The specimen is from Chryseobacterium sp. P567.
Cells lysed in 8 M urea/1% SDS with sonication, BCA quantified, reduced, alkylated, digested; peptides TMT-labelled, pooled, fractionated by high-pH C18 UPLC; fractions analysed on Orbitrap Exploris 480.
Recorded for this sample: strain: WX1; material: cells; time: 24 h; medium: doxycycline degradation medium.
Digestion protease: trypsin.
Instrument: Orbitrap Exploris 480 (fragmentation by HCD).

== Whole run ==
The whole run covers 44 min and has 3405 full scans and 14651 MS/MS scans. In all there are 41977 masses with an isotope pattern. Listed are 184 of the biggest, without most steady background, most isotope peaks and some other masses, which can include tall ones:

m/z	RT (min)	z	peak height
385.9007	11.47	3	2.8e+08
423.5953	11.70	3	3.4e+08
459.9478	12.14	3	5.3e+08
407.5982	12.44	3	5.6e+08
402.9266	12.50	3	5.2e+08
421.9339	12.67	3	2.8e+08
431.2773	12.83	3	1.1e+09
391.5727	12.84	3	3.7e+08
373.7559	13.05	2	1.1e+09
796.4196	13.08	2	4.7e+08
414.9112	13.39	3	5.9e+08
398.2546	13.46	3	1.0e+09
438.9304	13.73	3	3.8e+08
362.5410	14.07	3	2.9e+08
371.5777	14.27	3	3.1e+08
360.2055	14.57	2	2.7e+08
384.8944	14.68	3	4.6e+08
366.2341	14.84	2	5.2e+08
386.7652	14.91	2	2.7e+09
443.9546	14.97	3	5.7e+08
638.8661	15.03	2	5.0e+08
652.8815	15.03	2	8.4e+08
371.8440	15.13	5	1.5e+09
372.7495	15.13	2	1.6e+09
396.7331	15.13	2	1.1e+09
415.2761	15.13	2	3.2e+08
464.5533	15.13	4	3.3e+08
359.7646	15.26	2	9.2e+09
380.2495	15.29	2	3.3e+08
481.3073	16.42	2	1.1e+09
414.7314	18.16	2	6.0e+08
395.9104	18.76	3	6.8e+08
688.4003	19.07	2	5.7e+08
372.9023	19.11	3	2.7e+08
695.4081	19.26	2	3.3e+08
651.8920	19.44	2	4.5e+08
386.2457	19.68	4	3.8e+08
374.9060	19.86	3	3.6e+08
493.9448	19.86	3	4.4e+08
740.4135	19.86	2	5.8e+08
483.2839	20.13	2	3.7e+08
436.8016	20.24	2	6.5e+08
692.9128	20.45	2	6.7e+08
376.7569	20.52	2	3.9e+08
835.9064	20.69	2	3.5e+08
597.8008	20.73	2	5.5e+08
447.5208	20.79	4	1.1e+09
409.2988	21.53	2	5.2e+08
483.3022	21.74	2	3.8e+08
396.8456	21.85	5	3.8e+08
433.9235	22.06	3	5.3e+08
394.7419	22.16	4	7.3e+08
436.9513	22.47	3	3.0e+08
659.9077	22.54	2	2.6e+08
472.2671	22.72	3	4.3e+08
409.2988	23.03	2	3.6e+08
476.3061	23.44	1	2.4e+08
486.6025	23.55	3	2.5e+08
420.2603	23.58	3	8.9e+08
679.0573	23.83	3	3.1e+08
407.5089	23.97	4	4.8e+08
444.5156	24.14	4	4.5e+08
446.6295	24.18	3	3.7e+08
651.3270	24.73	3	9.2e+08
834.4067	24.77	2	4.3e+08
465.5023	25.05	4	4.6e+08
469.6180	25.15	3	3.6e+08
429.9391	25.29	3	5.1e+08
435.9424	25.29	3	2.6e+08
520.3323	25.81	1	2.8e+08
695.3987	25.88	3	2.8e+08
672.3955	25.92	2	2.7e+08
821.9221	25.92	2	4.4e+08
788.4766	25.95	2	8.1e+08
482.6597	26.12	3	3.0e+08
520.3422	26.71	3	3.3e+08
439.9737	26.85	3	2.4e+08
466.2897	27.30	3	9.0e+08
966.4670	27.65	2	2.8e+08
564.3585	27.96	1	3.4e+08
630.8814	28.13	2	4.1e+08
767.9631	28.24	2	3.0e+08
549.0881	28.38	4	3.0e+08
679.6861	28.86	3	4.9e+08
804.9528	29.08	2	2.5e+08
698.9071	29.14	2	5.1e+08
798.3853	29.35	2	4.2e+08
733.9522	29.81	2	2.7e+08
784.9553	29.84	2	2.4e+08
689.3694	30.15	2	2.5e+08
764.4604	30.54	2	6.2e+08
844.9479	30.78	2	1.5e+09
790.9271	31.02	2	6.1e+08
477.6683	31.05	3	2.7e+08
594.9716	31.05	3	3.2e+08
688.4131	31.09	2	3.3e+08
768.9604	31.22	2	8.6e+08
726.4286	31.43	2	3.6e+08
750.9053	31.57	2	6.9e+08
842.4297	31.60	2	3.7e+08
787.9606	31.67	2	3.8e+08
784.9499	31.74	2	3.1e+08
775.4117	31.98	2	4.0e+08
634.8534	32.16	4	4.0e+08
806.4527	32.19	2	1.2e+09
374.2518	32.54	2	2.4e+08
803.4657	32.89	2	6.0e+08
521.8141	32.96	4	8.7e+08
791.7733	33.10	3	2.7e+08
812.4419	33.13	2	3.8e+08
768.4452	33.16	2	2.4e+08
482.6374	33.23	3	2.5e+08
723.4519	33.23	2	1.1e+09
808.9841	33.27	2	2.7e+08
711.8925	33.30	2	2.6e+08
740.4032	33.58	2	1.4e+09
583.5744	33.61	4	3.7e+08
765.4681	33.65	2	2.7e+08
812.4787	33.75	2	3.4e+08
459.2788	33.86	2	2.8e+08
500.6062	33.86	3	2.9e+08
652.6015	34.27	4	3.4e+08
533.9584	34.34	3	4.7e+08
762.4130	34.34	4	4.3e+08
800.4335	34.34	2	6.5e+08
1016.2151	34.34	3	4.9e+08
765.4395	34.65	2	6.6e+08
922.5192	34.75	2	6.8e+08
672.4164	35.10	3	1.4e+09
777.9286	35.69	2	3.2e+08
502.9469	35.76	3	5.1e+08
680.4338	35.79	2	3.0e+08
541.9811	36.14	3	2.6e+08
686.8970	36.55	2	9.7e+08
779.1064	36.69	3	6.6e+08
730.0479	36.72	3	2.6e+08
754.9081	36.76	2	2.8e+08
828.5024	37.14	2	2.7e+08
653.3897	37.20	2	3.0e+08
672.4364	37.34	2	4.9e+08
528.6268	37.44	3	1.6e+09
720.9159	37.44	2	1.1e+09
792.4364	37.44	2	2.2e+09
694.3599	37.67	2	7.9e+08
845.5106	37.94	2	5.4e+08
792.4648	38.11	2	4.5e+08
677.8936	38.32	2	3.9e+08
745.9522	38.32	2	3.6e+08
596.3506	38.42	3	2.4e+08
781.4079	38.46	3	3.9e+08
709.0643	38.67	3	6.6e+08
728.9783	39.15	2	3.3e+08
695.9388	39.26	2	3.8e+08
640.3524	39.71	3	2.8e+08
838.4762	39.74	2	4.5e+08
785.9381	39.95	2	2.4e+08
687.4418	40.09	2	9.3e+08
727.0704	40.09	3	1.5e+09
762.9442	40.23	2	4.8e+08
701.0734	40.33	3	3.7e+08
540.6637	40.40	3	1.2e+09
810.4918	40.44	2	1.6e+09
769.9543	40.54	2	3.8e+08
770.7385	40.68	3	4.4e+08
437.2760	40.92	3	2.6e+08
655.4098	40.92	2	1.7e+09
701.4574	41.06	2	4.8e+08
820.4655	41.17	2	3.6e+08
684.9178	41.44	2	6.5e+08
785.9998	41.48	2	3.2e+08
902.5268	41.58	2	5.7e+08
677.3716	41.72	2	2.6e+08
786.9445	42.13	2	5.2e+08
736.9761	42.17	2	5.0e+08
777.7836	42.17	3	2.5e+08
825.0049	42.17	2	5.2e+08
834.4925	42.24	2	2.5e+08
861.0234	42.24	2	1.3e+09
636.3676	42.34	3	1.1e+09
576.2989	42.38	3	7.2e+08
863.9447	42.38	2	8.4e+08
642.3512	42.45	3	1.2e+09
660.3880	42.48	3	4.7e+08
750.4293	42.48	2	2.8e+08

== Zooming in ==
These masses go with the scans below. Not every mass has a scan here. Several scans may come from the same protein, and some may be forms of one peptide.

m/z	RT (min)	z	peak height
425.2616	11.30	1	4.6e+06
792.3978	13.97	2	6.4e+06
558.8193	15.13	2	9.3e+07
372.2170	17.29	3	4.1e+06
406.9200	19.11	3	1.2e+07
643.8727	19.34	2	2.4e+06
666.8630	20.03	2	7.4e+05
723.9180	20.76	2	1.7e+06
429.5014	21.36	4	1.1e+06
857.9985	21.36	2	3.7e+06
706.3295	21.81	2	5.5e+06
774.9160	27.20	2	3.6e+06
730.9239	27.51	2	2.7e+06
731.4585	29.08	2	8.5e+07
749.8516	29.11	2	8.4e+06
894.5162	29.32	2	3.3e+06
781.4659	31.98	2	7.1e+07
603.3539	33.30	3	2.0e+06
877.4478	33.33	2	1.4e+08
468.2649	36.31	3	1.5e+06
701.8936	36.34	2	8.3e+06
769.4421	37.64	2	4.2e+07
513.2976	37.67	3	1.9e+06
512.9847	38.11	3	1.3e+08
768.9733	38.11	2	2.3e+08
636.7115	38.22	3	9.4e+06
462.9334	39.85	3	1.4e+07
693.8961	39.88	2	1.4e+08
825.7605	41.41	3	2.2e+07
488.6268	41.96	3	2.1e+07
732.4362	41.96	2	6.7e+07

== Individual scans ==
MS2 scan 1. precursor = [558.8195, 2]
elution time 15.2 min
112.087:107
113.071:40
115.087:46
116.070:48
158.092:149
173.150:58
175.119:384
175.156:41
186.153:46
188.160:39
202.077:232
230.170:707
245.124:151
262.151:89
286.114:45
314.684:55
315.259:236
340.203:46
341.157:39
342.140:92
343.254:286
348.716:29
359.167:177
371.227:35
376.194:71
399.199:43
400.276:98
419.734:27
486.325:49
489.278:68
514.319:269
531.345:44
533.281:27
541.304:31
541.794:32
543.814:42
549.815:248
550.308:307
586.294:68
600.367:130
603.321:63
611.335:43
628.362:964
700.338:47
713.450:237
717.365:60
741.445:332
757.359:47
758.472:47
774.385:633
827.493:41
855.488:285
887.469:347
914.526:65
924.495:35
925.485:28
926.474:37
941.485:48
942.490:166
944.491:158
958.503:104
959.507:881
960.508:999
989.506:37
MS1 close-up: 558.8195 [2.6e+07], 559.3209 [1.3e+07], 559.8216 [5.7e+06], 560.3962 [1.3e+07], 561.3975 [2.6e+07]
Peak assignments:
b4: 628.36
intact tag: 230.17
y7: 774.39
y1: 175.12
b5: 741.45
p-NH3++: 550.31
b1: 343.25
b6: 855.49
b3: 514.32
p-H2O++: 549.82
a5: 713.45
a1: 315.26
y3-NH3: 359.17
y2-NH3: 245.12
y1-NH3: 158.09
a4: 600.37
imm R-NH3: 112.09
b2: 400.28
y2: 262.15
y3: 376.19
y5-NH3: 586.29
y4: 489.28
y5: 603.32
y6: 717.37
a3: 486.33
y6-NH3: 700.34
y7-NH3: 757.36
int(GNN): 286.11
int(GNNI): 399.20
b4-NH3: 611.34
a6: 827.49
Peptide: [+229.1629]-LGNNINSR
Probability correct: 99%
Next best: none in contention
Source protein: Protein MgtC (EG352_11150, A0AAD0YVM9, Chryseobacterium indologenes)

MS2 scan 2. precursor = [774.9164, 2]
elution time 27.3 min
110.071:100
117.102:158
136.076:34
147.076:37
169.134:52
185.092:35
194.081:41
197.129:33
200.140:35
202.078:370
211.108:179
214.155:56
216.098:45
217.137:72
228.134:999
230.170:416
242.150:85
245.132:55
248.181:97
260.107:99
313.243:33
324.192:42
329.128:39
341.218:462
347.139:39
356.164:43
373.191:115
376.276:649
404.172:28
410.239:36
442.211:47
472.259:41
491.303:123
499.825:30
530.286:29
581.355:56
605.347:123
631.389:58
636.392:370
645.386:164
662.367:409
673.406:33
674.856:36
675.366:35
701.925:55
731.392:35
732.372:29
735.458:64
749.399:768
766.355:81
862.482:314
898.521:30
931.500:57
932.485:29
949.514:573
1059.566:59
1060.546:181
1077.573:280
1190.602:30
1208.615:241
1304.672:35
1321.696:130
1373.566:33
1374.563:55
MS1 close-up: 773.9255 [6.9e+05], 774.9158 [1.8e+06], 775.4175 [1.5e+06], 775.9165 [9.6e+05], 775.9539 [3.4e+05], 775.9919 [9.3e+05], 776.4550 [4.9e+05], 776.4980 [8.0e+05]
Peak assignments:
b2: 228.13
y5: 749.40
y1: 376.28
y7: 949.51
b3: 341.22
intact tag: 230.17
y4: 662.37
y6: 862.48
y8: 1077.57
y9: 1208.62
y8-NH3: 1060.55
b2-NH3: 211.11
y10: 1321.70
y3: 605.35
y2: 491.30
int(QLM): 373.19
int(MQ): 260.11
int(QL): 242.15
int(LM-CO): 217.14
y8-H2O: 1059.57
y7-H2O: 931.50
int(QL-CO): 214.16
int(LM): 245.13
int(QS): 216.10
b3-NH3: 324.19
b4: 472.26
int(MQS): 347.14
int(MQS-H2O): 329.13
y10-NH3: 1304.67
a2: 200.14
y5-H2O: 731.39
y9-H2O: 1190.60
y7-NH3: 932.49
y5-NH3: 732.37
y8-H2O++: 530.29
Peptide: VQLMQSLSGNDK[+229.1629]
Probability correct: 99%
Next best: none in contention
Source protein: Protein MgtC (EG352_11150, A0AAD0YVM9, Chryseobacterium indologenes)

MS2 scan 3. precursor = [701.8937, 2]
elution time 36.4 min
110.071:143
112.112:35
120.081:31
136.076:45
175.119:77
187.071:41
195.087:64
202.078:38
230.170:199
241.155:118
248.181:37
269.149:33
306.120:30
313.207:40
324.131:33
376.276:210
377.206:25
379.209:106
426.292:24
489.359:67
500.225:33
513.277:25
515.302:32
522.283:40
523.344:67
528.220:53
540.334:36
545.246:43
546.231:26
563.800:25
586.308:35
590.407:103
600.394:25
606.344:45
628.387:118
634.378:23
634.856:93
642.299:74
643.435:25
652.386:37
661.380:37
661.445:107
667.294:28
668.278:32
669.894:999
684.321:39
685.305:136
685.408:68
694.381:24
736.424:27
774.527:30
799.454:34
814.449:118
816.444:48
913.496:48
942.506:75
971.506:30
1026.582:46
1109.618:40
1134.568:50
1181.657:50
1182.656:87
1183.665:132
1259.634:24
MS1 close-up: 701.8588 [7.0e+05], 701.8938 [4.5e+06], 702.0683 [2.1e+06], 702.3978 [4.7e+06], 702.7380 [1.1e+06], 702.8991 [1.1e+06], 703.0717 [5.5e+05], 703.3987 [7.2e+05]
Peak assignments:
p-CH4SO++: 669.89
y1: 376.28
intact tag: 230.17
y2: 523.34
b5-CH4SO: 816.44
y5: 913.50
y6: 1026.58
y3: 652.39
b3-CH4SO: 540.33
y4: 799.45
imm F: 120.08
b1: 377.21
b2-CH4SO: 426.29
y3-H2O: 634.38
Peptide: [+229.1629]-M[+15.9949]LNFEFK[+229.1629]
Probability correct: 90%
Next best: none in contention
Source protein: Iron-containing alcohol dehydrogenase (EU348_09480, A0A411DM07, Chryseobacterium indologenes)

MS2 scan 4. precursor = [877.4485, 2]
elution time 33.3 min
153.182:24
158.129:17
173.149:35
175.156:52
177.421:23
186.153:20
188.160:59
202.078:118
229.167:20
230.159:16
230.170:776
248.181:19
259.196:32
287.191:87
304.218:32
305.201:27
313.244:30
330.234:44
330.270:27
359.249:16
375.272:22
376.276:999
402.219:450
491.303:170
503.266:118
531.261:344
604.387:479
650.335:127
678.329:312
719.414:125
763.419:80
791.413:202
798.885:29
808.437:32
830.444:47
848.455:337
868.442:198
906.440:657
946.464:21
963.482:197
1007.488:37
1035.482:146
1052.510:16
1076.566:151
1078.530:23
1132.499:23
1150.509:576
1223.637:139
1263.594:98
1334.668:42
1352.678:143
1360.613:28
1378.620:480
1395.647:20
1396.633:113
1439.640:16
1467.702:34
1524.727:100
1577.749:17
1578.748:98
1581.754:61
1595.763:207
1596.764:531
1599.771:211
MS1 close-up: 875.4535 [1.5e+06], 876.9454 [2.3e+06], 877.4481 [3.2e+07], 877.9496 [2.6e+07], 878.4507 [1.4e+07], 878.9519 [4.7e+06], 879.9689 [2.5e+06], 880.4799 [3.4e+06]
Peak assignments:
y1: 376.28
intact tag: 230.17
b6: 906.44
b8: 1150.51
b10: 1378.62
y3: 604.39
b2: 402.22
b3: 531.26
y5: 848.46
b4: 678.33
b5: 791.41
p-H2O++: 868.44
y6: 963.48
y2: 491.30
y7: 1076.57
b7: 1035.48
y9: 1352.68
y8: 1223.64
a4: 650.34
y4: 719.41
a3: 503.27
b9: 1263.59
b1: 287.19
a5: 763.42
y5-H2O: 830.44
y9-H2O: 1334.67
a7: 1007.49
y10: 1467.70
a1: 259.20
b10-H2O: 1360.61
b8-H2O: 1132.50
y6-NH3: 946.46
y1-NH3: 359.25
Peptide: [+229.1629]-GDEFLDEDLDK[+229.1629]
Probability correct: 99%
Next best: none in contention
Source protein: starch synthase (EU348_14985, A0A411DPX3, Chryseobacterium indologenes)

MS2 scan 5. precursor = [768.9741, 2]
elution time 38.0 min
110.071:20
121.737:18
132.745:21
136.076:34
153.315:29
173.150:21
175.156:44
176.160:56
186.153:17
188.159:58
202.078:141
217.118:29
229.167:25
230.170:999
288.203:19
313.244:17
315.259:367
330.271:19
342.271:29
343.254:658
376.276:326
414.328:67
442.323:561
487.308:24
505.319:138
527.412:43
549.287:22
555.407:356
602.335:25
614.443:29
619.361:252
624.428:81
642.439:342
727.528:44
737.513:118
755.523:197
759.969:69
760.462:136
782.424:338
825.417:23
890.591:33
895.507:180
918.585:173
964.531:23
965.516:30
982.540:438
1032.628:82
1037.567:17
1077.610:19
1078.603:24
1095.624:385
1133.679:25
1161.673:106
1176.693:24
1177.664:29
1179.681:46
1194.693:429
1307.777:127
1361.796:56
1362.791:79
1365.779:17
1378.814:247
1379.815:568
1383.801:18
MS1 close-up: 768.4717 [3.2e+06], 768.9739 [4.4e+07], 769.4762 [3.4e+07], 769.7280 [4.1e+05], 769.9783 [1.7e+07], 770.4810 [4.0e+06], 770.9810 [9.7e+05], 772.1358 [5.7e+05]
Peak assignments:
intact tag: 230.17
b1: 343.25
b2: 442.32
y6: 982.54
y8: 1194.69
y7: 1095.62
a1: 315.26
b3: 555.41
b4: 642.44
y4: 782.42
y1: 376.28
y3: 619.36
b5: 755.52
y5: 895.51
b6: 918.59
y2: 505.32
p-NH3++: 760.46
b5-H2O: 737.51
b8: 1161.67
b7: 1032.63
b4-H2O: 624.43
p-H2O++: 759.97
a2: 414.33
a5: 727.53
a3: 527.41
imm Y: 136.08
a6: 890.59
y6-NH3: 965.52
y8-NH3: 1177.66
a4: 614.44
a8: 1133.68
y3-NH3: 602.34
y2-H2O: 487.31
y7-NH3: 1078.60
y8-H2O: 1176.69
y6-H2O: 964.53
y7-H2O: 1077.61
Peptide: [+229.1629]-IVLSLYNEK[+229.1629]
Probability correct: 99%
Next best: none in contention
Source protein: a variant or close relative of starch synthase (EU348_14985, A0A411DPX3, Chryseobacterium indologenes)

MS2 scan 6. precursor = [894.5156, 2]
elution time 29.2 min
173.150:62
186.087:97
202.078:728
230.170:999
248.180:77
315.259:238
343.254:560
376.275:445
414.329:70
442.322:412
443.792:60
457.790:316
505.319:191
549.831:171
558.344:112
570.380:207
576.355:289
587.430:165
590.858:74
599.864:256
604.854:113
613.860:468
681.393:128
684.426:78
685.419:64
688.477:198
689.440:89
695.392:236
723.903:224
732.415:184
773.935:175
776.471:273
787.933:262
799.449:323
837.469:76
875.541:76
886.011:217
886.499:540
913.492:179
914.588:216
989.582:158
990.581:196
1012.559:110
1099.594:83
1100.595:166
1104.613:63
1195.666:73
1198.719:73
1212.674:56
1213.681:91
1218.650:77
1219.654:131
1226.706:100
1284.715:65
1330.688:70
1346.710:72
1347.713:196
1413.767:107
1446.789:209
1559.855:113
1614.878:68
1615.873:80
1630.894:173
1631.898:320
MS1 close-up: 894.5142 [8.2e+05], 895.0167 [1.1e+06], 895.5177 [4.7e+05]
Peak assignments:
intact tag: 230.17
b1: 343.25
y1: 376.28
b2: 442.32
b5: 799.45
y3: 576.36
y5: 776.47
a1: 315.26
p-NH3++: 886.01
b3: 570.38
y7 iso1: 990.58
y2: 505.32
b6: 913.49
y7: 989.58
y3-H2O: 558.34
b7: 1012.56
y4: 689.44
b8: 1099.59
b4: 684.43
y9: 1218.65
y6: 875.54
y10: 1346.71
a2: 414.33
y8: 1104.61
b9: 1212.67
Peptide: [+229.1629]-LVQNN[+0.9840]NVSIAEK[+229.1629]
Probability correct: 98%
Next best: none in contention
Source protein: Toxic anion resistance protein (EU348_14695, A0A411DU48, Chryseobacterium indologenes)

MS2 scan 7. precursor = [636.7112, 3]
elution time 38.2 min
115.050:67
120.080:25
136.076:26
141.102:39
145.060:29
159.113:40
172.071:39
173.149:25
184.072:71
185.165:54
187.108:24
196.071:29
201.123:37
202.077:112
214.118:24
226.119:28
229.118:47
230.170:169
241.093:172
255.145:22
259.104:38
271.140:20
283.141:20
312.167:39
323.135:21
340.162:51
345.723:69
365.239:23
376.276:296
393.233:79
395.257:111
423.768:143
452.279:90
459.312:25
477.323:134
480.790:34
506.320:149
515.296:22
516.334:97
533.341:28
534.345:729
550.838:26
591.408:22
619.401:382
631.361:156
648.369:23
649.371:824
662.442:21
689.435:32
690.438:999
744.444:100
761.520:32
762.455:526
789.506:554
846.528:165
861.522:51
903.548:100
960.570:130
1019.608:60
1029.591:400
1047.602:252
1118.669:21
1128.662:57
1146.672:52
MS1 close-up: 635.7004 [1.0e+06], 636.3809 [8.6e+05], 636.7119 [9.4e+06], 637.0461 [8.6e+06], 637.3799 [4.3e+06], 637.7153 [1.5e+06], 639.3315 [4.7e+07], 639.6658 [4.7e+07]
Peak assignments:
b4: 690.44
y4: 649.37
y3: 534.35
b5: 789.51
y5: 762.46
b9-H2O: 1029.59
b3: 619.40
y1: 376.28
b9: 1047.60
intact tag: 230.17
b6: 846.53
y4-H2O: 631.36
b2: 506.32
y2: 477.32
b8: 960.57
y5-H2O: 744.44
b7: 903.55
y3-H2O: 516.33
b1: 393.23
int(GG): 115.05
a9: 1019.61
b10-H2O: 1128.66
b10: 1146.67
y6: 861.52
int(ID): 229.12
int(SV-CO): 159.11
int(GGG): 172.07
int(GGGS): 259.10
int(ID-CO): 201.12
int(GS): 145.06
imm Y: 136.08
y2-H2O: 459.31
int(VGG): 214.12
int(SV): 187.11
a1: 365.24
a3: 591.41
a4: 662.44
a10: 1118.67
int(VGGG): 271.14
Peptide: [+229.1629]-YLLAVGGGSVIDGTK[+229.1629]
Probability correct: 99%
Next best: none in contention
Source protein: Iron-containing alcohol dehydrogenase (EU348_09480, A0A411DM07, Chryseobacterium indologenes)

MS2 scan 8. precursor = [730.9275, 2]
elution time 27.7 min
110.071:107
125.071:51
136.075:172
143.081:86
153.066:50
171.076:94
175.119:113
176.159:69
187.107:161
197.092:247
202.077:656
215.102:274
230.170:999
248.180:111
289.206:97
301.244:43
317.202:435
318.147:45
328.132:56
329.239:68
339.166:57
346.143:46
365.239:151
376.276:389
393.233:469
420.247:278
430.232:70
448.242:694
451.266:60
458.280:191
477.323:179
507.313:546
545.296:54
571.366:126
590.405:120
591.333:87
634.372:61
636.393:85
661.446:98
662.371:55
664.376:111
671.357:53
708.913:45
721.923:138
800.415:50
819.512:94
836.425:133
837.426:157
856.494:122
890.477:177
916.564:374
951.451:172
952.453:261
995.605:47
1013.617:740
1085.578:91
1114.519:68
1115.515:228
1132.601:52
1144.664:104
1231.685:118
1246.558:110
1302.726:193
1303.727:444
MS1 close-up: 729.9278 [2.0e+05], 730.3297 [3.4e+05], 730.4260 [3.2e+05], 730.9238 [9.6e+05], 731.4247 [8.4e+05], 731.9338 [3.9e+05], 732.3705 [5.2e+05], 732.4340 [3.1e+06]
Peak assignments:
intact tag: 230.17
y8: 1013.62
b2: 448.24
y8++: 507.31
b1: 317.20
y1: 376.28
y7: 916.56
a2: 420.25
y2: 477.32
p-H2O++: 721.92
y3: 590.41
y9: 1144.66
y4: 661.45
a1: 289.21
y6: 819.51
b9: 1085.58
b2-H2O: 430.23
b3: 545.30
b6: 800.42
y8-H2O: 995.61
Peptide: [+229.1629]-SMPPGTALTK[+229.1629]
Probability correct: 99%
Next best: none in contention
Source protein: Efflux RND transporter permease subunit (EU348_18560, A0A411DRR7, Chryseobacterium indologenes)

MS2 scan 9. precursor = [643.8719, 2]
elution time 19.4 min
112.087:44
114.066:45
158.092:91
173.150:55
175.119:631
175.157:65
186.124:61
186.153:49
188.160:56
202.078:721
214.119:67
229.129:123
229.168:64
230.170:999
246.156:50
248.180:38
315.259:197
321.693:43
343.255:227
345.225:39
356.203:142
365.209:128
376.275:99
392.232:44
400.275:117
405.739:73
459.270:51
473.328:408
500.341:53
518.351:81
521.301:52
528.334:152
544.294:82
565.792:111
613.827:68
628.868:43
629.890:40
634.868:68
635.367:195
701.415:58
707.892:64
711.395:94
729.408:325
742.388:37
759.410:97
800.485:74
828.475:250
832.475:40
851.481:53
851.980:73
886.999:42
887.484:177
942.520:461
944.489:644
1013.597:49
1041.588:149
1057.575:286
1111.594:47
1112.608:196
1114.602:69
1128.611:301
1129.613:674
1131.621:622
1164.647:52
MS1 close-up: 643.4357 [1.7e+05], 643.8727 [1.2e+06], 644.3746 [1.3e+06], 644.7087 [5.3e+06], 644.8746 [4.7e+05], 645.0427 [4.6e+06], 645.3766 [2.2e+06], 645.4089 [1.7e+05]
Peak assignments:
intact tag: 230.17
y9: 944.49
y1: 175.12
b7: 942.52
b5: 729.41
b6: 828.48
b1: 343.26
a1: 315.26
b3: 528.33
b8: 1041.59
y2-NH3: 229.13
b2: 400.28
y7: 759.41
b5-H2O: 711.40
y1-NH3: 158.09
a6: 800.49
p-H2O++: 634.87
int(VN): 214.12
int(VN-CO): 186.12
a5: 701.42
a3: 500.34
y4: 459.27
y2: 246.16
a8: 1013.60
imm R-NH3: 112.09
y3: 345.23
y7-NH3: 742.39
Peptide: [+229.1629]-LGQNSVNVAR
Probability correct: 99%
Next best: none in contention
Source protein: Toxic anion resistance protein (EU348_14695, A0A411DU48, Chryseobacterium indologenes)

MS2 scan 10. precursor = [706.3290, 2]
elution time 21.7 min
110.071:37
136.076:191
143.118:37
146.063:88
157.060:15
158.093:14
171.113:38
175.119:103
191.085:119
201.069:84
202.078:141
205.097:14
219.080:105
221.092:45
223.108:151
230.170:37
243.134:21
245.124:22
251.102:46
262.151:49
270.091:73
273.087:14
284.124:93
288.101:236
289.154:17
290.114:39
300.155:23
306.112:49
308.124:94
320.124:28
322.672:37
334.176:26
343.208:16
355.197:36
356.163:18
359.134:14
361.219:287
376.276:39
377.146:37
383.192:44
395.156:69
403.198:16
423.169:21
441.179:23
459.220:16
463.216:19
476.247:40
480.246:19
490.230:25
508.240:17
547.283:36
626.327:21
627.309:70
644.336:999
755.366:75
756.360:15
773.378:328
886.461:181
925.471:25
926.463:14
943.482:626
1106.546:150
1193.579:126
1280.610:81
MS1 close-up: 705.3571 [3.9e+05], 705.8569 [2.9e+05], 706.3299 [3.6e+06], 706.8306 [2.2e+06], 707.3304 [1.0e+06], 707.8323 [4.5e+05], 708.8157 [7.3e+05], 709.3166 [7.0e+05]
Peak assignments:
y6: 644.34
y9: 943.48
y7: 773.38
y3: 361.22
b3-H2O: 288.10
imm Y: 136.08
y8: 886.46
int(SY-CO): 223.11
y10: 1106.55
y11: 1193.58
a2: 191.09
b2: 219.08
y1: 175.12
int(SYG): 308.12
int(PAD): 284.12
b2-H2O: 201.07
y12: 1280.61
y7-H2O: 755.37
y6-NH3: 627.31
int(SSYG): 395.16
y2: 262.15
b3: 306.11
int(SY): 251.10
int(YG): 221.09
int(PADV): 383.19
y4: 476.25
int(SYG-H2O): 290.11
int(GL): 171.11
int(GL-CO): 143.12
y6++: 322.67
y5: 547.28
int(YGL): 334.18
y9-H2O: 925.47
int(GLE): 300.16
y2-NH3: 245.12
int(LE): 243.13
y6-H2O: 626.33
int(YGLE): 463.22
y4-NH3: 459.22
y3-H2O: 343.21
y1-NH3: 158.09
y9-NH3: 926.46
Peptide: MSSYGLEPADVSR
Probability correct: 99%
Next best: none in contention
Source protein: Efflux RND transporter permease subunit (EU348_18560, A0A411DRR7, Chryseobacterium indologenes)

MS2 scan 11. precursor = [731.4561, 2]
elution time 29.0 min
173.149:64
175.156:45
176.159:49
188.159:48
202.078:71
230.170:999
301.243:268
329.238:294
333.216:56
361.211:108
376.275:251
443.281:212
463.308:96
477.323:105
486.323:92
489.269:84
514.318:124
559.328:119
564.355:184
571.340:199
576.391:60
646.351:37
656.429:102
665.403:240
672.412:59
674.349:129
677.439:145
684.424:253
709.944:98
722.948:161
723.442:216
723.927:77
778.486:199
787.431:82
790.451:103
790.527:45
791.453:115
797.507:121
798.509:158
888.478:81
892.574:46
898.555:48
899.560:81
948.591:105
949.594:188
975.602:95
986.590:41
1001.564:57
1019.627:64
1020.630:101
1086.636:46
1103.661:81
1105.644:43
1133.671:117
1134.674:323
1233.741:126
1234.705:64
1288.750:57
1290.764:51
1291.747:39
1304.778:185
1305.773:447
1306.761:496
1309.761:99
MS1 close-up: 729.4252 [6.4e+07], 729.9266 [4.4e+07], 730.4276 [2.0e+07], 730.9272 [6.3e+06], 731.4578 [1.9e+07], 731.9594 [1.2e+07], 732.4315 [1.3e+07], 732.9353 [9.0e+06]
Peak assignments:
intact tag: 230.17
b1: 329.24
a1: 301.24
b5: 684.42
y1: 376.28
y4: 665.40
b2: 443.28
b4: 571.34
y5: 778.49
y3: 564.36
p-NH3++: 722.95
b3: 514.32
b6: 797.51
y9: 1133.67
y7: 948.59
y2: 477.32
a5: 656.43
a3: 486.32
y8: 1019.63
b7: 898.56
b9: 1086.64
Peptide: [+229.1629]-VNAGIITSTK[+229.1629]
Probability correct: 99%
Next best: none in contention
Source protein: Toxic anion resistance protein (EU348_14695, A0A411DU48, Chryseobacterium indologenes)
Probably mixed in: [+229.1629]-MQGQITLSK[+229.1629], 2+, precursor 732.43. Ions: y2 463.31, b2 489.27, y3 576.39, b4 674.35, y4 677.44, b5 787.43, y5 790.53, b6 888.48, y7 975.60, b7 1001.56, y8 1103.66

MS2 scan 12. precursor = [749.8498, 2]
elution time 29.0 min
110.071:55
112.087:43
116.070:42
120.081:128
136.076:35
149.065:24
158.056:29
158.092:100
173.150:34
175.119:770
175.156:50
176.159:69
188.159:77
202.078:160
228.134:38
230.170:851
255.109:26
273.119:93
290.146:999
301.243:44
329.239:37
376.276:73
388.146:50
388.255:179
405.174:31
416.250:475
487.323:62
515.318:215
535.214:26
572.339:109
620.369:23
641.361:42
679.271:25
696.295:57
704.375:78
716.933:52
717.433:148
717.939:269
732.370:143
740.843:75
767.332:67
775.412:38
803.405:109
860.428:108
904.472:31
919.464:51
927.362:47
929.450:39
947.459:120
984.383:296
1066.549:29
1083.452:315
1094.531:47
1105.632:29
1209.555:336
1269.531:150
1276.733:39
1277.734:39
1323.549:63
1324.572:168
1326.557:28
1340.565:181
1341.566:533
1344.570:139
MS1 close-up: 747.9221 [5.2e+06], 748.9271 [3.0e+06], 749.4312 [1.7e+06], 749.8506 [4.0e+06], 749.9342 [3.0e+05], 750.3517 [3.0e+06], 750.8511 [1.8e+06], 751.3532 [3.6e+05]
Peak assignments:
y2: 290.15
intact tag: 230.17
y1: 175.12
b1: 416.25
b9: 1209.56
y10: 1083.45
y9: 984.38
b2: 515.32
a1: 388.26
b10: 1324.57
b4: 732.37
imm F: 120.08
b7: 947.46
b3: 572.34
b5: 803.41
b6: 860.43
y1-NH3: 158.09
y2-NH3: 273.12
a4: 704.38
p-H2O++: 740.84
y7: 767.33
a2: 487.32
y6: 696.30
a7: 919.46
y3-NH3: 388.15
y8: 927.36
b8: 1094.53
imm R-NH3: 112.09
b7-H2O: 929.45
a5: 775.41
y3: 405.17
y4-NH3: 535.21
y6-NH3: 679.27
Peptide: [+229.1629]-WVGC[+57.0215]AGSFDDR
Probability correct: 99%
Next best: none in contention
Source protein: (Fe-S)-binding protein (EG352_13750, A0A1Z3W5K4, Chryseobacterium indologenes)

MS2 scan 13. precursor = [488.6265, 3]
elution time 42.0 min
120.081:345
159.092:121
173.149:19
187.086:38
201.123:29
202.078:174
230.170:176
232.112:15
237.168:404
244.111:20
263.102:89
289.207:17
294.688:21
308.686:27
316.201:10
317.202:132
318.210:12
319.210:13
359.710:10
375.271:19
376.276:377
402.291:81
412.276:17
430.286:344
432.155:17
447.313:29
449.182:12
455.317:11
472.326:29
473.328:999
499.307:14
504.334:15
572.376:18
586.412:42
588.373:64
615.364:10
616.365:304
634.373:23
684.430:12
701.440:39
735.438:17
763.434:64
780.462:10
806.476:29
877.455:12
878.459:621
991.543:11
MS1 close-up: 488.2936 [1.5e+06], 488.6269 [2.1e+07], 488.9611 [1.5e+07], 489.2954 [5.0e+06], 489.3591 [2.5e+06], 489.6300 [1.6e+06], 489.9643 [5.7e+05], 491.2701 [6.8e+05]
Peak assignments:
y2: 473.33
b5: 878.46
y2++: 237.17
y1: 376.28
imm F: 120.08
b2: 430.29
b3: 616.37
intact tag: 230.17
b1: 317.20
imm W: 159.09
int(FD): 263.10
a2: 402.29
a3: 588.37
b4: 763.43
y3: 586.41
y4: 701.44
b2-H2O: 412.28
a4: 735.44
a1: 289.21
int(WFD): 449.18
b6: 991.54
y2-H2O: 455.32
Peptide: [+229.1629]-SIWFDLPK[+229.1629]
Probability correct: 99%
Next best: none in contention
Source protein: Uncharacterized protein (AOB46_17270, A0A0N0ZWN1, Chryseobacterium indologenes)

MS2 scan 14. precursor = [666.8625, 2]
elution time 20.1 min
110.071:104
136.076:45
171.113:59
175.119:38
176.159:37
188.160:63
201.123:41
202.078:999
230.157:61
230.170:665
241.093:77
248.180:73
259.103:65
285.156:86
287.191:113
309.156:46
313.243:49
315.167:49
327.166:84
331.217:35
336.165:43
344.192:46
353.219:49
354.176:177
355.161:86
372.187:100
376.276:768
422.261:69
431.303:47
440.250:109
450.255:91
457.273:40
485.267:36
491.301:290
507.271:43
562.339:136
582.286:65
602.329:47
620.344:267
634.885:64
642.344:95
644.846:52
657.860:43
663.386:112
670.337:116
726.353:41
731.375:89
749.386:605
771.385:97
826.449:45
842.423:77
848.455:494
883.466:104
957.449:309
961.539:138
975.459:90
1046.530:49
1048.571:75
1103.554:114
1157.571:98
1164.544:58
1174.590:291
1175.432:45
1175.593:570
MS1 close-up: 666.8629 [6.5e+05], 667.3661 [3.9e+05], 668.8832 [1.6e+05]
Peak assignments:
y1: 376.28
intact tag: 230.17
b7: 957.45
y2: 491.30
y3: 562.34
b4: 670.34
b1: 287.19
y4: 663.39
y6: 883.47
b5: 771.39
a4: 642.34
b2: 450.26
b6: 842.42
a2: 422.26
y7: 1046.53
y5: 826.45
imm Y: 136.08
p-H2O++: 657.86
b3: 507.27
Peptide: [+229.1629]-GYGYTADK[+229.1629]
Probability correct: 99%
Next best: none in contention
Source protein: non-specific protein-tyrosine kinase (EU348_16755, A0A411DQV5, Chryseobacterium indologenes)

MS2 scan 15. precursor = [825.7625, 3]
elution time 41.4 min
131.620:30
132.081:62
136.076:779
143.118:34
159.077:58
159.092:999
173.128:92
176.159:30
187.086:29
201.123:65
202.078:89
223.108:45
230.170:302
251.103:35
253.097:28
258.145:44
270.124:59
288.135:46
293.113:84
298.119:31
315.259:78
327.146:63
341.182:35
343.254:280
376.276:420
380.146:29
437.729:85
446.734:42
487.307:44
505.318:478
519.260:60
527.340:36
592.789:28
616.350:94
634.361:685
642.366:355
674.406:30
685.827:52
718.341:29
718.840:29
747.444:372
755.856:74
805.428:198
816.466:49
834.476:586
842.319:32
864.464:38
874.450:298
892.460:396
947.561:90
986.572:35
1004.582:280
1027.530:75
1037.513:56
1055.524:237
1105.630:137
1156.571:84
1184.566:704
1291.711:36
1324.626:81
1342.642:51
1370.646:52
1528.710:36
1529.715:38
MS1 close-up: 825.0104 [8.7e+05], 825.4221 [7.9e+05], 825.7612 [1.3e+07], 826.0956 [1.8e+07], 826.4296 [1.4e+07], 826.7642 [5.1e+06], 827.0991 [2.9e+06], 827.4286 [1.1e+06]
Peak assignments:
imm W: 159.09
imm Y: 136.08
b8: 1184.57
y3: 634.36
y5: 834.48
y2: 505.32
y1: 376.28
b6: 892.46
y4: 747.44
b4: 642.37
intact tag: 230.17
b6-H2O: 874.45
b1: 343.25
y7: 1004.58
b7: 1055.52
b5: 805.43
y8: 1105.63
y3-H2O: 616.35
int(LS-CO): 173.13
y6: 947.56
int(YE): 293.11
a8: 1156.57
a1: 315.26
a7: 1027.53
int(LS): 201.12
int(WT-H2O): 270.12
int(TG): 159.08
b7-H2O: 1037.51
b9: 1370.65
a9: 1342.64
y5-H2O: 816.47
int(WT): 288.14
int(YS-CO): 223.11
y2-H2O: 487.31
int(GLS): 258.15
a6: 864.46
b11 iso1: 1529.72
b3: 527.34
y9: 1291.71
b11: 1528.71
y7-H2O: 986.57
int(YS): 251.10
int(SYE): 380.15
Peptide: [+229.1629]-LPSDYSYEWTGLSLEEK[+229.1629]
Probability correct: 99%
Next best: none in contention
Source protein: Efflux RND transporter permease subunit (EU348_18560, A0A411DRR7, Chryseobacterium indologenes)

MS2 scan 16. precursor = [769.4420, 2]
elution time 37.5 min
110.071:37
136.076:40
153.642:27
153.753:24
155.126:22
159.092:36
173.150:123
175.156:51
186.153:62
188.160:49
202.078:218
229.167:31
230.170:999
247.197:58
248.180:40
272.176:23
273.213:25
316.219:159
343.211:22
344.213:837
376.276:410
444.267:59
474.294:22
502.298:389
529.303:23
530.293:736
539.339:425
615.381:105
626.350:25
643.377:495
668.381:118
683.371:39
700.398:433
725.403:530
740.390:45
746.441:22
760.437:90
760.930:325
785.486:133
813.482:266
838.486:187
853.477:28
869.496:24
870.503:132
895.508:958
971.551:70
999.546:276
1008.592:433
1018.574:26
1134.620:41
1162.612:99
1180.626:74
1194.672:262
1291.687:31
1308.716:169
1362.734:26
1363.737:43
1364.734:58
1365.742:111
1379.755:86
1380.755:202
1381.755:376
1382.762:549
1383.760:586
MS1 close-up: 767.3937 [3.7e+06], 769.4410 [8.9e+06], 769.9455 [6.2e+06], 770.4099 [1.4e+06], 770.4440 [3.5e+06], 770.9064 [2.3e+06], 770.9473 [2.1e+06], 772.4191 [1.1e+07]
Peak assignments:
intact tag: 230.17
y6: 895.51
b1: 344.21
b2: 530.29
y4: 725.40
b3: 643.38
y7: 1008.59
b4: 700.40
y2: 539.34
y1: 376.28
a2: 502.30
p-NH3++: 760.93
b7: 999.55
b5: 813.48
y8: 1194.67
y5: 838.49
a1: 316.22
a5: 785.49
b6: 870.50
y3: 668.38
a3: 615.38
b8: 1162.61
p-H2O++: 760.44
a7: 971.55
a8: 1134.62
imm Y: 136.08
b4-NH3: 683.37
imm W: 159.09
b6-NH3: 853.48
b3-NH3: 626.35
Peptide: [+229.1629]-NWLGLGEYK[+229.1629]
Probability correct: 99%
Next best: none in contention
Source protein: Iron-containing alcohol dehydrogenase (EU348_09480, A0A411DM07, Chryseobacterium indologenes)

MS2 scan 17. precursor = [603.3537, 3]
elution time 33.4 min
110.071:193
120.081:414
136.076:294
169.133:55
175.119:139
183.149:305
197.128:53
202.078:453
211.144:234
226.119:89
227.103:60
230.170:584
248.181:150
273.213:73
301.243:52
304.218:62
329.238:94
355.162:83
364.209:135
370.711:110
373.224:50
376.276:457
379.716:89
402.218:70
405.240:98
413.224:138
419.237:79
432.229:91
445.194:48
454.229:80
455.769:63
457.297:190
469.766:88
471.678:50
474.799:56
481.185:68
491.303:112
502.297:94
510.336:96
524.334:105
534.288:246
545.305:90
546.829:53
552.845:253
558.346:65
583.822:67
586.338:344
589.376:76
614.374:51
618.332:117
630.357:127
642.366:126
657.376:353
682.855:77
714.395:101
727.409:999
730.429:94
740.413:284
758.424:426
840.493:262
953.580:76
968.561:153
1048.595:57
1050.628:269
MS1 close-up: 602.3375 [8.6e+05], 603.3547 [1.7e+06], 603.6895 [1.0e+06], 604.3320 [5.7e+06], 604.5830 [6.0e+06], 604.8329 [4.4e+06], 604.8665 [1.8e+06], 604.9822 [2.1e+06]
Peak assignments:
y6: 727.41
intact tag: 230.17
b5: 758.42
b4: 657.38
b3: 586.34
y13++: 740.41
y9: 1050.63
y7: 840.49
b2: 457.30
b7: 968.56
y1: 175.12
y6++: 364.21
y5: 630.36
a5: 730.43
b1: 329.24
y4: 502.30
int(PQE): 355.16
int(PQEV): 454.23
y8: 953.58
a3: 558.35
a1: 301.24
Peptide: [+229.1629]-VQQ[+0.9840]ATPILPQEVVR
Probability correct: 98%
Next best: none in contention
Source protein: Efflux RND transporter permease subunit (EU348_18560, A0A411DRR7, Chryseobacterium indologenes)

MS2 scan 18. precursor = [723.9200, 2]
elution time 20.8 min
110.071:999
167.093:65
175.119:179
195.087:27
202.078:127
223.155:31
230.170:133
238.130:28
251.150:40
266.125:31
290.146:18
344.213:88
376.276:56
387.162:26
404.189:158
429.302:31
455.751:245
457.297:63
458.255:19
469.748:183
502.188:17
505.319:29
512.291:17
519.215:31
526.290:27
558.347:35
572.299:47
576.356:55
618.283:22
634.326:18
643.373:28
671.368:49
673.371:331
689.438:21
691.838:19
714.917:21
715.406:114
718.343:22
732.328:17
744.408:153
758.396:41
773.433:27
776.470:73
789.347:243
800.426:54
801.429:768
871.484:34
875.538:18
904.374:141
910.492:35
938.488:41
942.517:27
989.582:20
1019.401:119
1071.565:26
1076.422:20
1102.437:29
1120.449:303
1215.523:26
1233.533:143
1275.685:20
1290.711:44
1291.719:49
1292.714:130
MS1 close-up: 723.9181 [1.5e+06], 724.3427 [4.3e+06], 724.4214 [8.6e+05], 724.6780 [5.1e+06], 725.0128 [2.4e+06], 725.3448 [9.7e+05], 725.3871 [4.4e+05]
Compared with scan 6, this peptide measures about 341.19 Da lighter. Recurring here: that scan's y1, y2, y3, y4, y5, y6 and y7. Shifted by that mass: that scan's b5 to 458.26 (b2 here), b6 to 572.30 (b3 here), b7 to 671.37 (b4 here), b8 to 758.40 (b5 here), b9 to 871.48 (b6 here).
Peak assignments:
intact tag: 230.17
p-NH3++: 715.41
b1: 344.21
y5: 776.47
y1: 376.28
y3: 576.36
b4: 671.37
b3: 572.30
b5: 758.40
y3-H2O: 558.35
b6: 871.48
y2: 505.32
a4: 643.37
b7: 942.52
b8: 1071.57
p-H2O++: 714.92
y4: 689.44
y7: 989.58
b2: 458.26
y6: 875.54
Peptide: [+229.1629]-NNNVSIAEK[+229.1629]
Probability correct: 90%
Next best: none in contention
Source protein: Toxic anion resistance protein (EU348_14695, A0A411DU48, Chryseobacterium indologenes)

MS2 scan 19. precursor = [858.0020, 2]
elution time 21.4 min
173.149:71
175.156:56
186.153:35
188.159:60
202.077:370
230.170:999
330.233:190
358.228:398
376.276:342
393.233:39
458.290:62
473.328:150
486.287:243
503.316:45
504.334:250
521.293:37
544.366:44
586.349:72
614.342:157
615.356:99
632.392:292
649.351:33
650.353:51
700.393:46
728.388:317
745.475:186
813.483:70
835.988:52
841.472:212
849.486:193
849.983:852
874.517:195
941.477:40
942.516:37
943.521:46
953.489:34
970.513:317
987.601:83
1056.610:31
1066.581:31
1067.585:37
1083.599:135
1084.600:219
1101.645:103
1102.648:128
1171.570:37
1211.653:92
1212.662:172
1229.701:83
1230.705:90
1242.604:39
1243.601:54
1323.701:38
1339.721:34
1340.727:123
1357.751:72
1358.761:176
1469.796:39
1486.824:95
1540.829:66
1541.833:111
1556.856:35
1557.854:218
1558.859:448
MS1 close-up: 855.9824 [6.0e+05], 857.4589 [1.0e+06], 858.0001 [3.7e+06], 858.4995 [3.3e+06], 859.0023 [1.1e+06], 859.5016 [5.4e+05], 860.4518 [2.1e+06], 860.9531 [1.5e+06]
Peak assignments:
intact tag: 230.17
b1: 358.23
y1: 376.28
b6: 970.51
b4: 728.39
y3: 632.39
y2: 504.33
b2: 486.29
b5: 841.47
y5: 874.52
p-NH3++: 849.49
a1: 330.23
y4: 745.48
b3: 614.34
b7: 1083.60
y7 iso1: 1102.65
y9-NH3: 1340.73
y7: 1101.65
y8++: 615.36
b8: 1211.65
y8 iso1: 1230.71
y8: 1229.70
y6: 987.60
y9: 1357.75
a3: 586.35
a2: 458.29
a4: 700.39
a6: 942.52
b7-NH3 iso1: 1067.59
b6-NH3: 953.49
b9: 1339.72
b7-NH3: 1066.58
Peptide: [+229.1629]-QQQNIEIQQK[+229.1629]
Probability correct: 90%
Next best: none in contention
Source protein: Toxic anion resistance protein (EU348_14695, A0A411DU48, Chryseobacterium indologenes)

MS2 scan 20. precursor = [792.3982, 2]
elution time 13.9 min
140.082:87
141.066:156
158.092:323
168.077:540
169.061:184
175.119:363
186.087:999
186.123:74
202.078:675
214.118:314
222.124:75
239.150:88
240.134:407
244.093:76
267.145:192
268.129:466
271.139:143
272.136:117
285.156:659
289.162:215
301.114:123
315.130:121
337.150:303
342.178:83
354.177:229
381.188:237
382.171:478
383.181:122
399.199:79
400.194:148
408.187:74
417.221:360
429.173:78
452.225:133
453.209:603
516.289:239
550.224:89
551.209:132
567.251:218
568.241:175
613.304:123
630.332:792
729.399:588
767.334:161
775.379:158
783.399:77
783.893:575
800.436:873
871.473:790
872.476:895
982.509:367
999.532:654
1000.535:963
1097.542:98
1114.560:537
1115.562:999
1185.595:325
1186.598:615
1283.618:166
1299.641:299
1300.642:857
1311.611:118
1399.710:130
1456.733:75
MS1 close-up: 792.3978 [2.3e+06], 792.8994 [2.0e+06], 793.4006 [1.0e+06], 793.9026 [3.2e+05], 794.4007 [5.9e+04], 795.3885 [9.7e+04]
Peak assignments:
b2: 186.09
y7: 800.44
y5: 630.33
y8: 871.47
b3: 285.16
y9: 999.53
b5-NH3: 453.21
y6: 729.40
b2-H2O: 168.08
y10: 1114.56
b4-NH3: 382.17
b3-NH3: 268.13
y9-NH3: 982.51
y1: 175.12
y3: 417.22
y11: 1185.60
a2: 158.09
int(VN): 214.12
y12: 1299.64
y4: 516.29
b4-H2O: 381.19
b6-H2O: 567.25
y2: 289.16
b3-H2O: 267.15
b2-NH3: 169.06
b6-NH3: 568.24
b8-NH3: 767.33
y3-NH3: 400.19
int(GVN): 271.14
b5-H2O: 452.23
y5-NH3: 613.30
int(NAD): 301.11
int(ADQ): 315.13
y2-NH3: 272.14
y10-NH3: 1097.54
int(NVQ): 342.18
b4: 399.20
int(NADQ): 429.17
p-H2O++: 783.40
int(DQ): 244.09
int(VN-CO): 186.12
Peptide: QGVNADQAAVNVQNR
Probability correct: 99%
Next best: none in contention
Source protein: Efflux RND transporter permease subunit (EU348_18560, A0A411DRR7, Chryseobacterium indologenes)

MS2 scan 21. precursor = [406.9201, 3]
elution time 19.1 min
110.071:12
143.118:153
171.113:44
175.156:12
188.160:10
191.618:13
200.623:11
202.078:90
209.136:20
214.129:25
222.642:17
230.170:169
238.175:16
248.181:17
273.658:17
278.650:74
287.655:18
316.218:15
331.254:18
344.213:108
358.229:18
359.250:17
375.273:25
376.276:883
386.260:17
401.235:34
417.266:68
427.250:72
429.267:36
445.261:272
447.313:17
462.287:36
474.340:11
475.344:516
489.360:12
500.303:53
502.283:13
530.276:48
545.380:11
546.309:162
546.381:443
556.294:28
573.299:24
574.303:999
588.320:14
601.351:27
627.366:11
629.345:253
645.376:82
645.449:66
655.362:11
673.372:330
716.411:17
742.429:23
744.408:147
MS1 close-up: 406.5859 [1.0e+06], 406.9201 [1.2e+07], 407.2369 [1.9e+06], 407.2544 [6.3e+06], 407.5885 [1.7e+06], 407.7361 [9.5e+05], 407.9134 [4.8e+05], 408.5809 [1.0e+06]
Peak assignments:
b3: 574.30
y1: 376.28
y2: 475.34
y3: 546.38
b4: 673.37
b2: 445.26
intact tag: 230.17
a3: 546.31
int(VA-CO): 143.12
b5: 744.41
b1: 344.21
a4: 645.38
b2-H2O: 427.25
a2: 417.27
y4: 645.45
int(VA): 171.11
y6-H2O++: 429.27
b3-H2O: 556.29
y1-NH3: 359.25
a5: 716.41
y2++: 238.18
a1: 316.22
b4-H2O: 655.36
Peptide: [+229.1629]-NTEVAVK[+229.1629]
Probability correct: 95%
Next best: none in contention
Source protein: (Fe-S)-binding protein (EG352_13750, A0A1Z3W5K4, Chryseobacterium indologenes)

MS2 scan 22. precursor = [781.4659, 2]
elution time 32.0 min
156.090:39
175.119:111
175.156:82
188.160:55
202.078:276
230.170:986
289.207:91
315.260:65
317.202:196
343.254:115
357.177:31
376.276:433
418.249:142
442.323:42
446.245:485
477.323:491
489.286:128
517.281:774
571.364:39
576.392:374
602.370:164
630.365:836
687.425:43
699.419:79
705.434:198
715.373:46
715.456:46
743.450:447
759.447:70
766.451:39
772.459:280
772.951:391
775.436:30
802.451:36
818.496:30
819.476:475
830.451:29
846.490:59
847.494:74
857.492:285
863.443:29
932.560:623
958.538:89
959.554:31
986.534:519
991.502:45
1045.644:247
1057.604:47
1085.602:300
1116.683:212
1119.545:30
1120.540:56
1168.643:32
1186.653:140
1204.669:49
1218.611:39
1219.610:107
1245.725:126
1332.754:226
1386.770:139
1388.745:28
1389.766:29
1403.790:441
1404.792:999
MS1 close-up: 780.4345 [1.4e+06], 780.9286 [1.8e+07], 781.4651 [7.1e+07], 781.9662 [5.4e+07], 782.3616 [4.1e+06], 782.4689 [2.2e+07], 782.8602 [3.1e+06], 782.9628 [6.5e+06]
Peak assignments:
intact tag: 230.17
b4: 630.37
b3: 517.28
y6: 932.56
b7: 986.53
y2: 477.32
b2: 446.25
y5: 819.48
b5: 743.45
y1: 376.28
p-NH3++: 772.95
y3: 576.39
b8: 1085.60
b6: 857.49
p-H2O++: 772.46
y7: 1045.64
y8: 1116.68
y4: 705.43
b1: 317.20
a4: 602.37
a2: 418.25
b9: 1186.65
a3: 489.29
y9: 1245.73
a1: 289.21
a7: 958.54
a8: 1057.60
a5: 715.46
y4-H2O: 687.43
y5-NH3: 802.45
b9-H2O: 1168.64
int(LNE): 357.18
Peptide: [+229.1629]-SEAILNEVTK[+229.1629]
Probability correct: 99%
Next best: none in contention
Source protein: non-specific protein-tyrosine kinase (EU348_16755, A0A411DQV5, Chryseobacterium indologenes)
Probably mixed in: [+229.1629]-LVEQFPNSIER, 2+, precursor 780.93. Ions: y1 175.12, b2 442.32, b3 571.36, b4 699.42, y6 715.37, b5 846.49, y9 1119.55, y10 1218.61

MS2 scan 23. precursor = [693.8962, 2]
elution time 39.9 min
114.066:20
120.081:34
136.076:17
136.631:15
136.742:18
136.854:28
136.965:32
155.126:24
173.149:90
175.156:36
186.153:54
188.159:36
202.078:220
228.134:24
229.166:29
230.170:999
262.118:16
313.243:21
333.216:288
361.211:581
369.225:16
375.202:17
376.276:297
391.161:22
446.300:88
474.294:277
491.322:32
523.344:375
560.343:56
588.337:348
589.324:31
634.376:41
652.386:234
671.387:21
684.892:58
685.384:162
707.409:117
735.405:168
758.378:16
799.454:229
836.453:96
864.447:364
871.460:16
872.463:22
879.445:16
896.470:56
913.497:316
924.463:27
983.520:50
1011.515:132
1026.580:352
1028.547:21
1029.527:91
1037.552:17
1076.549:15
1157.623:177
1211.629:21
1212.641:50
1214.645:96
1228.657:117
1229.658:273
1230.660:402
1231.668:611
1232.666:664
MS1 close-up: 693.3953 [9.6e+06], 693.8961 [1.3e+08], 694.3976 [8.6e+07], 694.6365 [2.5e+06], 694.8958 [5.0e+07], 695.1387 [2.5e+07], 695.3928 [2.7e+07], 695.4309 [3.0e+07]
Against scan 3, this peptide measures about 15.99 Da lighter. Recurring here: that scan's y1, y2, y3, y4, y5 and y6. Moved by the same mass: scan 3's b1 to 361.21.
Peak assignments:
intact tag: 230.17
b1: 361.21
y2: 523.34
b5: 864.45
y6: 1026.58
b3: 588.34
y5: 913.50
y1: 376.28
a1: 333.22
b2: 474.29
y3: 652.39
y4: 799.45
b4: 735.41
p-NH3++: 685.38
b6: 1011.52
a4: 707.41
a5: 836.45
a2: 446.30
p-H2O++: 684.89
y5-NH3: 896.47
a3: 560.34
a6: 983.52
y3-H2O: 634.38
imm F: 120.08
int(LN): 228.13
int(NFE): 391.16
int(LNF): 375.20
int(NF): 262.12
Peptide: [+229.1629]-MLNFEFK[+229.1629]
Probability correct: 99%
Next best: none in contention
Source protein: Iron-containing alcohol dehydrogenase (EU348_09480, A0A411DM07, Chryseobacterium indologenes)

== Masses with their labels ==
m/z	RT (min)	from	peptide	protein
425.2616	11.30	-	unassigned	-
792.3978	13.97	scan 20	QGVNADQAAVNVQNR	Efflux RND transporter permease subunit (A0A411DRR7)
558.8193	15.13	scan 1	[+229.1629]-LGNNINSR	Protein MgtC (A0AAD0YVM9)
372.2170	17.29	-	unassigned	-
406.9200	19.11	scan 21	[+229.1629]-NTEVAVK[+229.1629]	(Fe-S)-binding protein (A0A1Z3W5K4)
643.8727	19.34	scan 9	[+229.1629]-LGQNSVNVAR	Toxic anion resistance protein (A0A411DU48)
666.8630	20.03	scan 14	[+229.1629]-GYGYTADK[+229.1629]	non-specific protein-tyrosine kinase (A0A411DQV5)
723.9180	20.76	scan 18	[+229.1629]-NNNVSIAEK[+229.1629]	Toxic anion resistance protein (A0A411DU48)
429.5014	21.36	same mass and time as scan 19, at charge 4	[+229.1629]-QQQNIEIQQK[+229.1629]	Toxic anion resistance protein (A0A411DU48)
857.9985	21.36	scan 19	[+229.1629]-QQQNIEIQQK[+229.1629]	Toxic anion resistance protein (A0A411DU48)
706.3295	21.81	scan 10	MSSYGLEPADVSR	Efflux RND transporter permease subunit (A0A411DRR7)
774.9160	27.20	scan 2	VQLMQSLSGNDK[+229.1629]	Protein MgtC (A0AAD0YVM9)
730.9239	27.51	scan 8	[+229.1629]-SMPPGTALTK[+229.1629]	Efflux RND transporter permease subunit (A0A411DRR7)
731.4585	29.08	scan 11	[+229.1629]-VNAGIITSTK[+229.1629]	Toxic anion resistance protein (A0A411DU48)
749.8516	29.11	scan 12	[+229.1629]-WVGC[+57.0215]AGSFDDR	(Fe-S)-binding protein (A0A1Z3W5K4)
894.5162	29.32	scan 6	[+229.1629]-LVQNN[+0.9840]NVSIAEK[+229.1629]	Toxic anion resistance protein (A0A411DU48)
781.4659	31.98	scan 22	[+229.1629]-SEAILNEVTK[+229.1629]	non-specific protein-tyrosine kinase (A0A411DQV5)
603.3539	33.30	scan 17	[+229.1629]-VQQ[+0.9840]ATPILPQEVVR	Efflux RND transporter permease subunit (A0A411DRR7)
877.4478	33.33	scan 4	[+229.1629]-GDEFLDEDLDK[+229.1629]	starch synthase (A0A411DPX3)
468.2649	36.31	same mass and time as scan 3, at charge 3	[+229.1629]-M[+15.9949]LNFEFK[+229.1629]	Iron-containing alcohol dehydrogenase (A0A411DM07)
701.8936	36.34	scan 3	[+229.1629]-M[+15.9949]LNFEFK[+229.1629]	Iron-containing alcohol dehydrogenase (A0A411DM07)
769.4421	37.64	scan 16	[+229.1629]-NWLGLGEYK[+229.1629]	Iron-containing alcohol dehydrogenase (A0A411DM07)
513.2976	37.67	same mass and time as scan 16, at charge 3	[+229.1629]-NWLGLGEYK[+229.1629]	Iron-containing alcohol dehydrogenase (A0A411DM07)
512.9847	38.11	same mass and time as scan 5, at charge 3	[+229.1629]-IVLSLYNEK[+229.1629]	a variant or close relative of starch synthase (A0A411DPX3)
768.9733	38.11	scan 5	[+229.1629]-IVLSLYNEK[+229.1629]	a variant or close relative of starch synthase (A0A411DPX3)
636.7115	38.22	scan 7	[+229.1629]-YLLAVGGGSVIDGTK[+229.1629]	Iron-containing alcohol dehydrogenase (A0A411DM07)
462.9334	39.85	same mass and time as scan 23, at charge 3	[+229.1629]-MLNFEFK[+229.1629]	Iron-containing alcohol dehydrogenase (A0A411DM07)
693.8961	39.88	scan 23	[+229.1629]-MLNFEFK[+229.1629]	Iron-containing alcohol dehydrogenase (A0A411DM07)
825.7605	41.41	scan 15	[+229.1629]-LPSDYSYEWTGLSLEEK[+229.1629]	Efflux RND transporter permease subunit (A0A411DRR7)
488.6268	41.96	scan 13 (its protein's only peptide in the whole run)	[+229.1629]-SIWFDLPK[+229.1629]	Uncharacterized protein (A0A0N0ZWN1) (rests on one peptide)
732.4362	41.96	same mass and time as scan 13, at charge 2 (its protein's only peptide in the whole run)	[+229.1629]-SIWFDLPK[+229.1629]	Uncharacterized protein (A0A0N0ZWN1) (rests on one peptide)

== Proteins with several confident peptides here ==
- Scans 1 and 2: 2 peptides of Protein MgtC (EG352_11150, A0AAD0YVM9, Chryseobacterium indologenes). These scans cover residues 132-139 and 161-172 of its 232 residues.
- Scans 3, 7, 16 and 23: 3 peptides of Iron-containing alcohol dehydrogenase (EU348_09480, A0A411DM07, Chryseobacterium indologenes). These scans cover residues 1-7, 88-102 and 364-372 of its 387 residues.
- Scans 4 and 5: 2 peptides of starch synthase (EU348_14985, A0A411DPX3, Chryseobacterium indologenes) or of its close relatives.
- Scans 6, 9, 11, 18 and 19: 5 peptides of Toxic anion resistance protein (EU348_14695, A0A411DU48, Chryseobacterium indologenes). These scans cover residues 145-154, 239-250, 275-284 and 300-309 of its 366 residues.
- Scans 8, 10, 15, 17 and 20: 5 peptides of Efflux RND transporter permease subunit (EU348_18560, A0A411DRR7, Chryseobacterium indologenes). These scans cover residues 96-124, 195-207, 578-587 and 850-866 of its 1052 residues.
- Scans 12 and 21: 2 peptides of (Fe-S)-binding protein (EG352_13750, A0A1Z3W5K4, Chryseobacterium indologenes). These scans cover residues 23-33 and 243-249 of its 261 residues.
- Scans 14 and 22: 2 peptides of non-specific protein-tyrosine kinase (EU348_16755, A0A411DQV5, Chryseobacterium indologenes). These scans cover residues 239-248 and 763-770 of its 781 residues.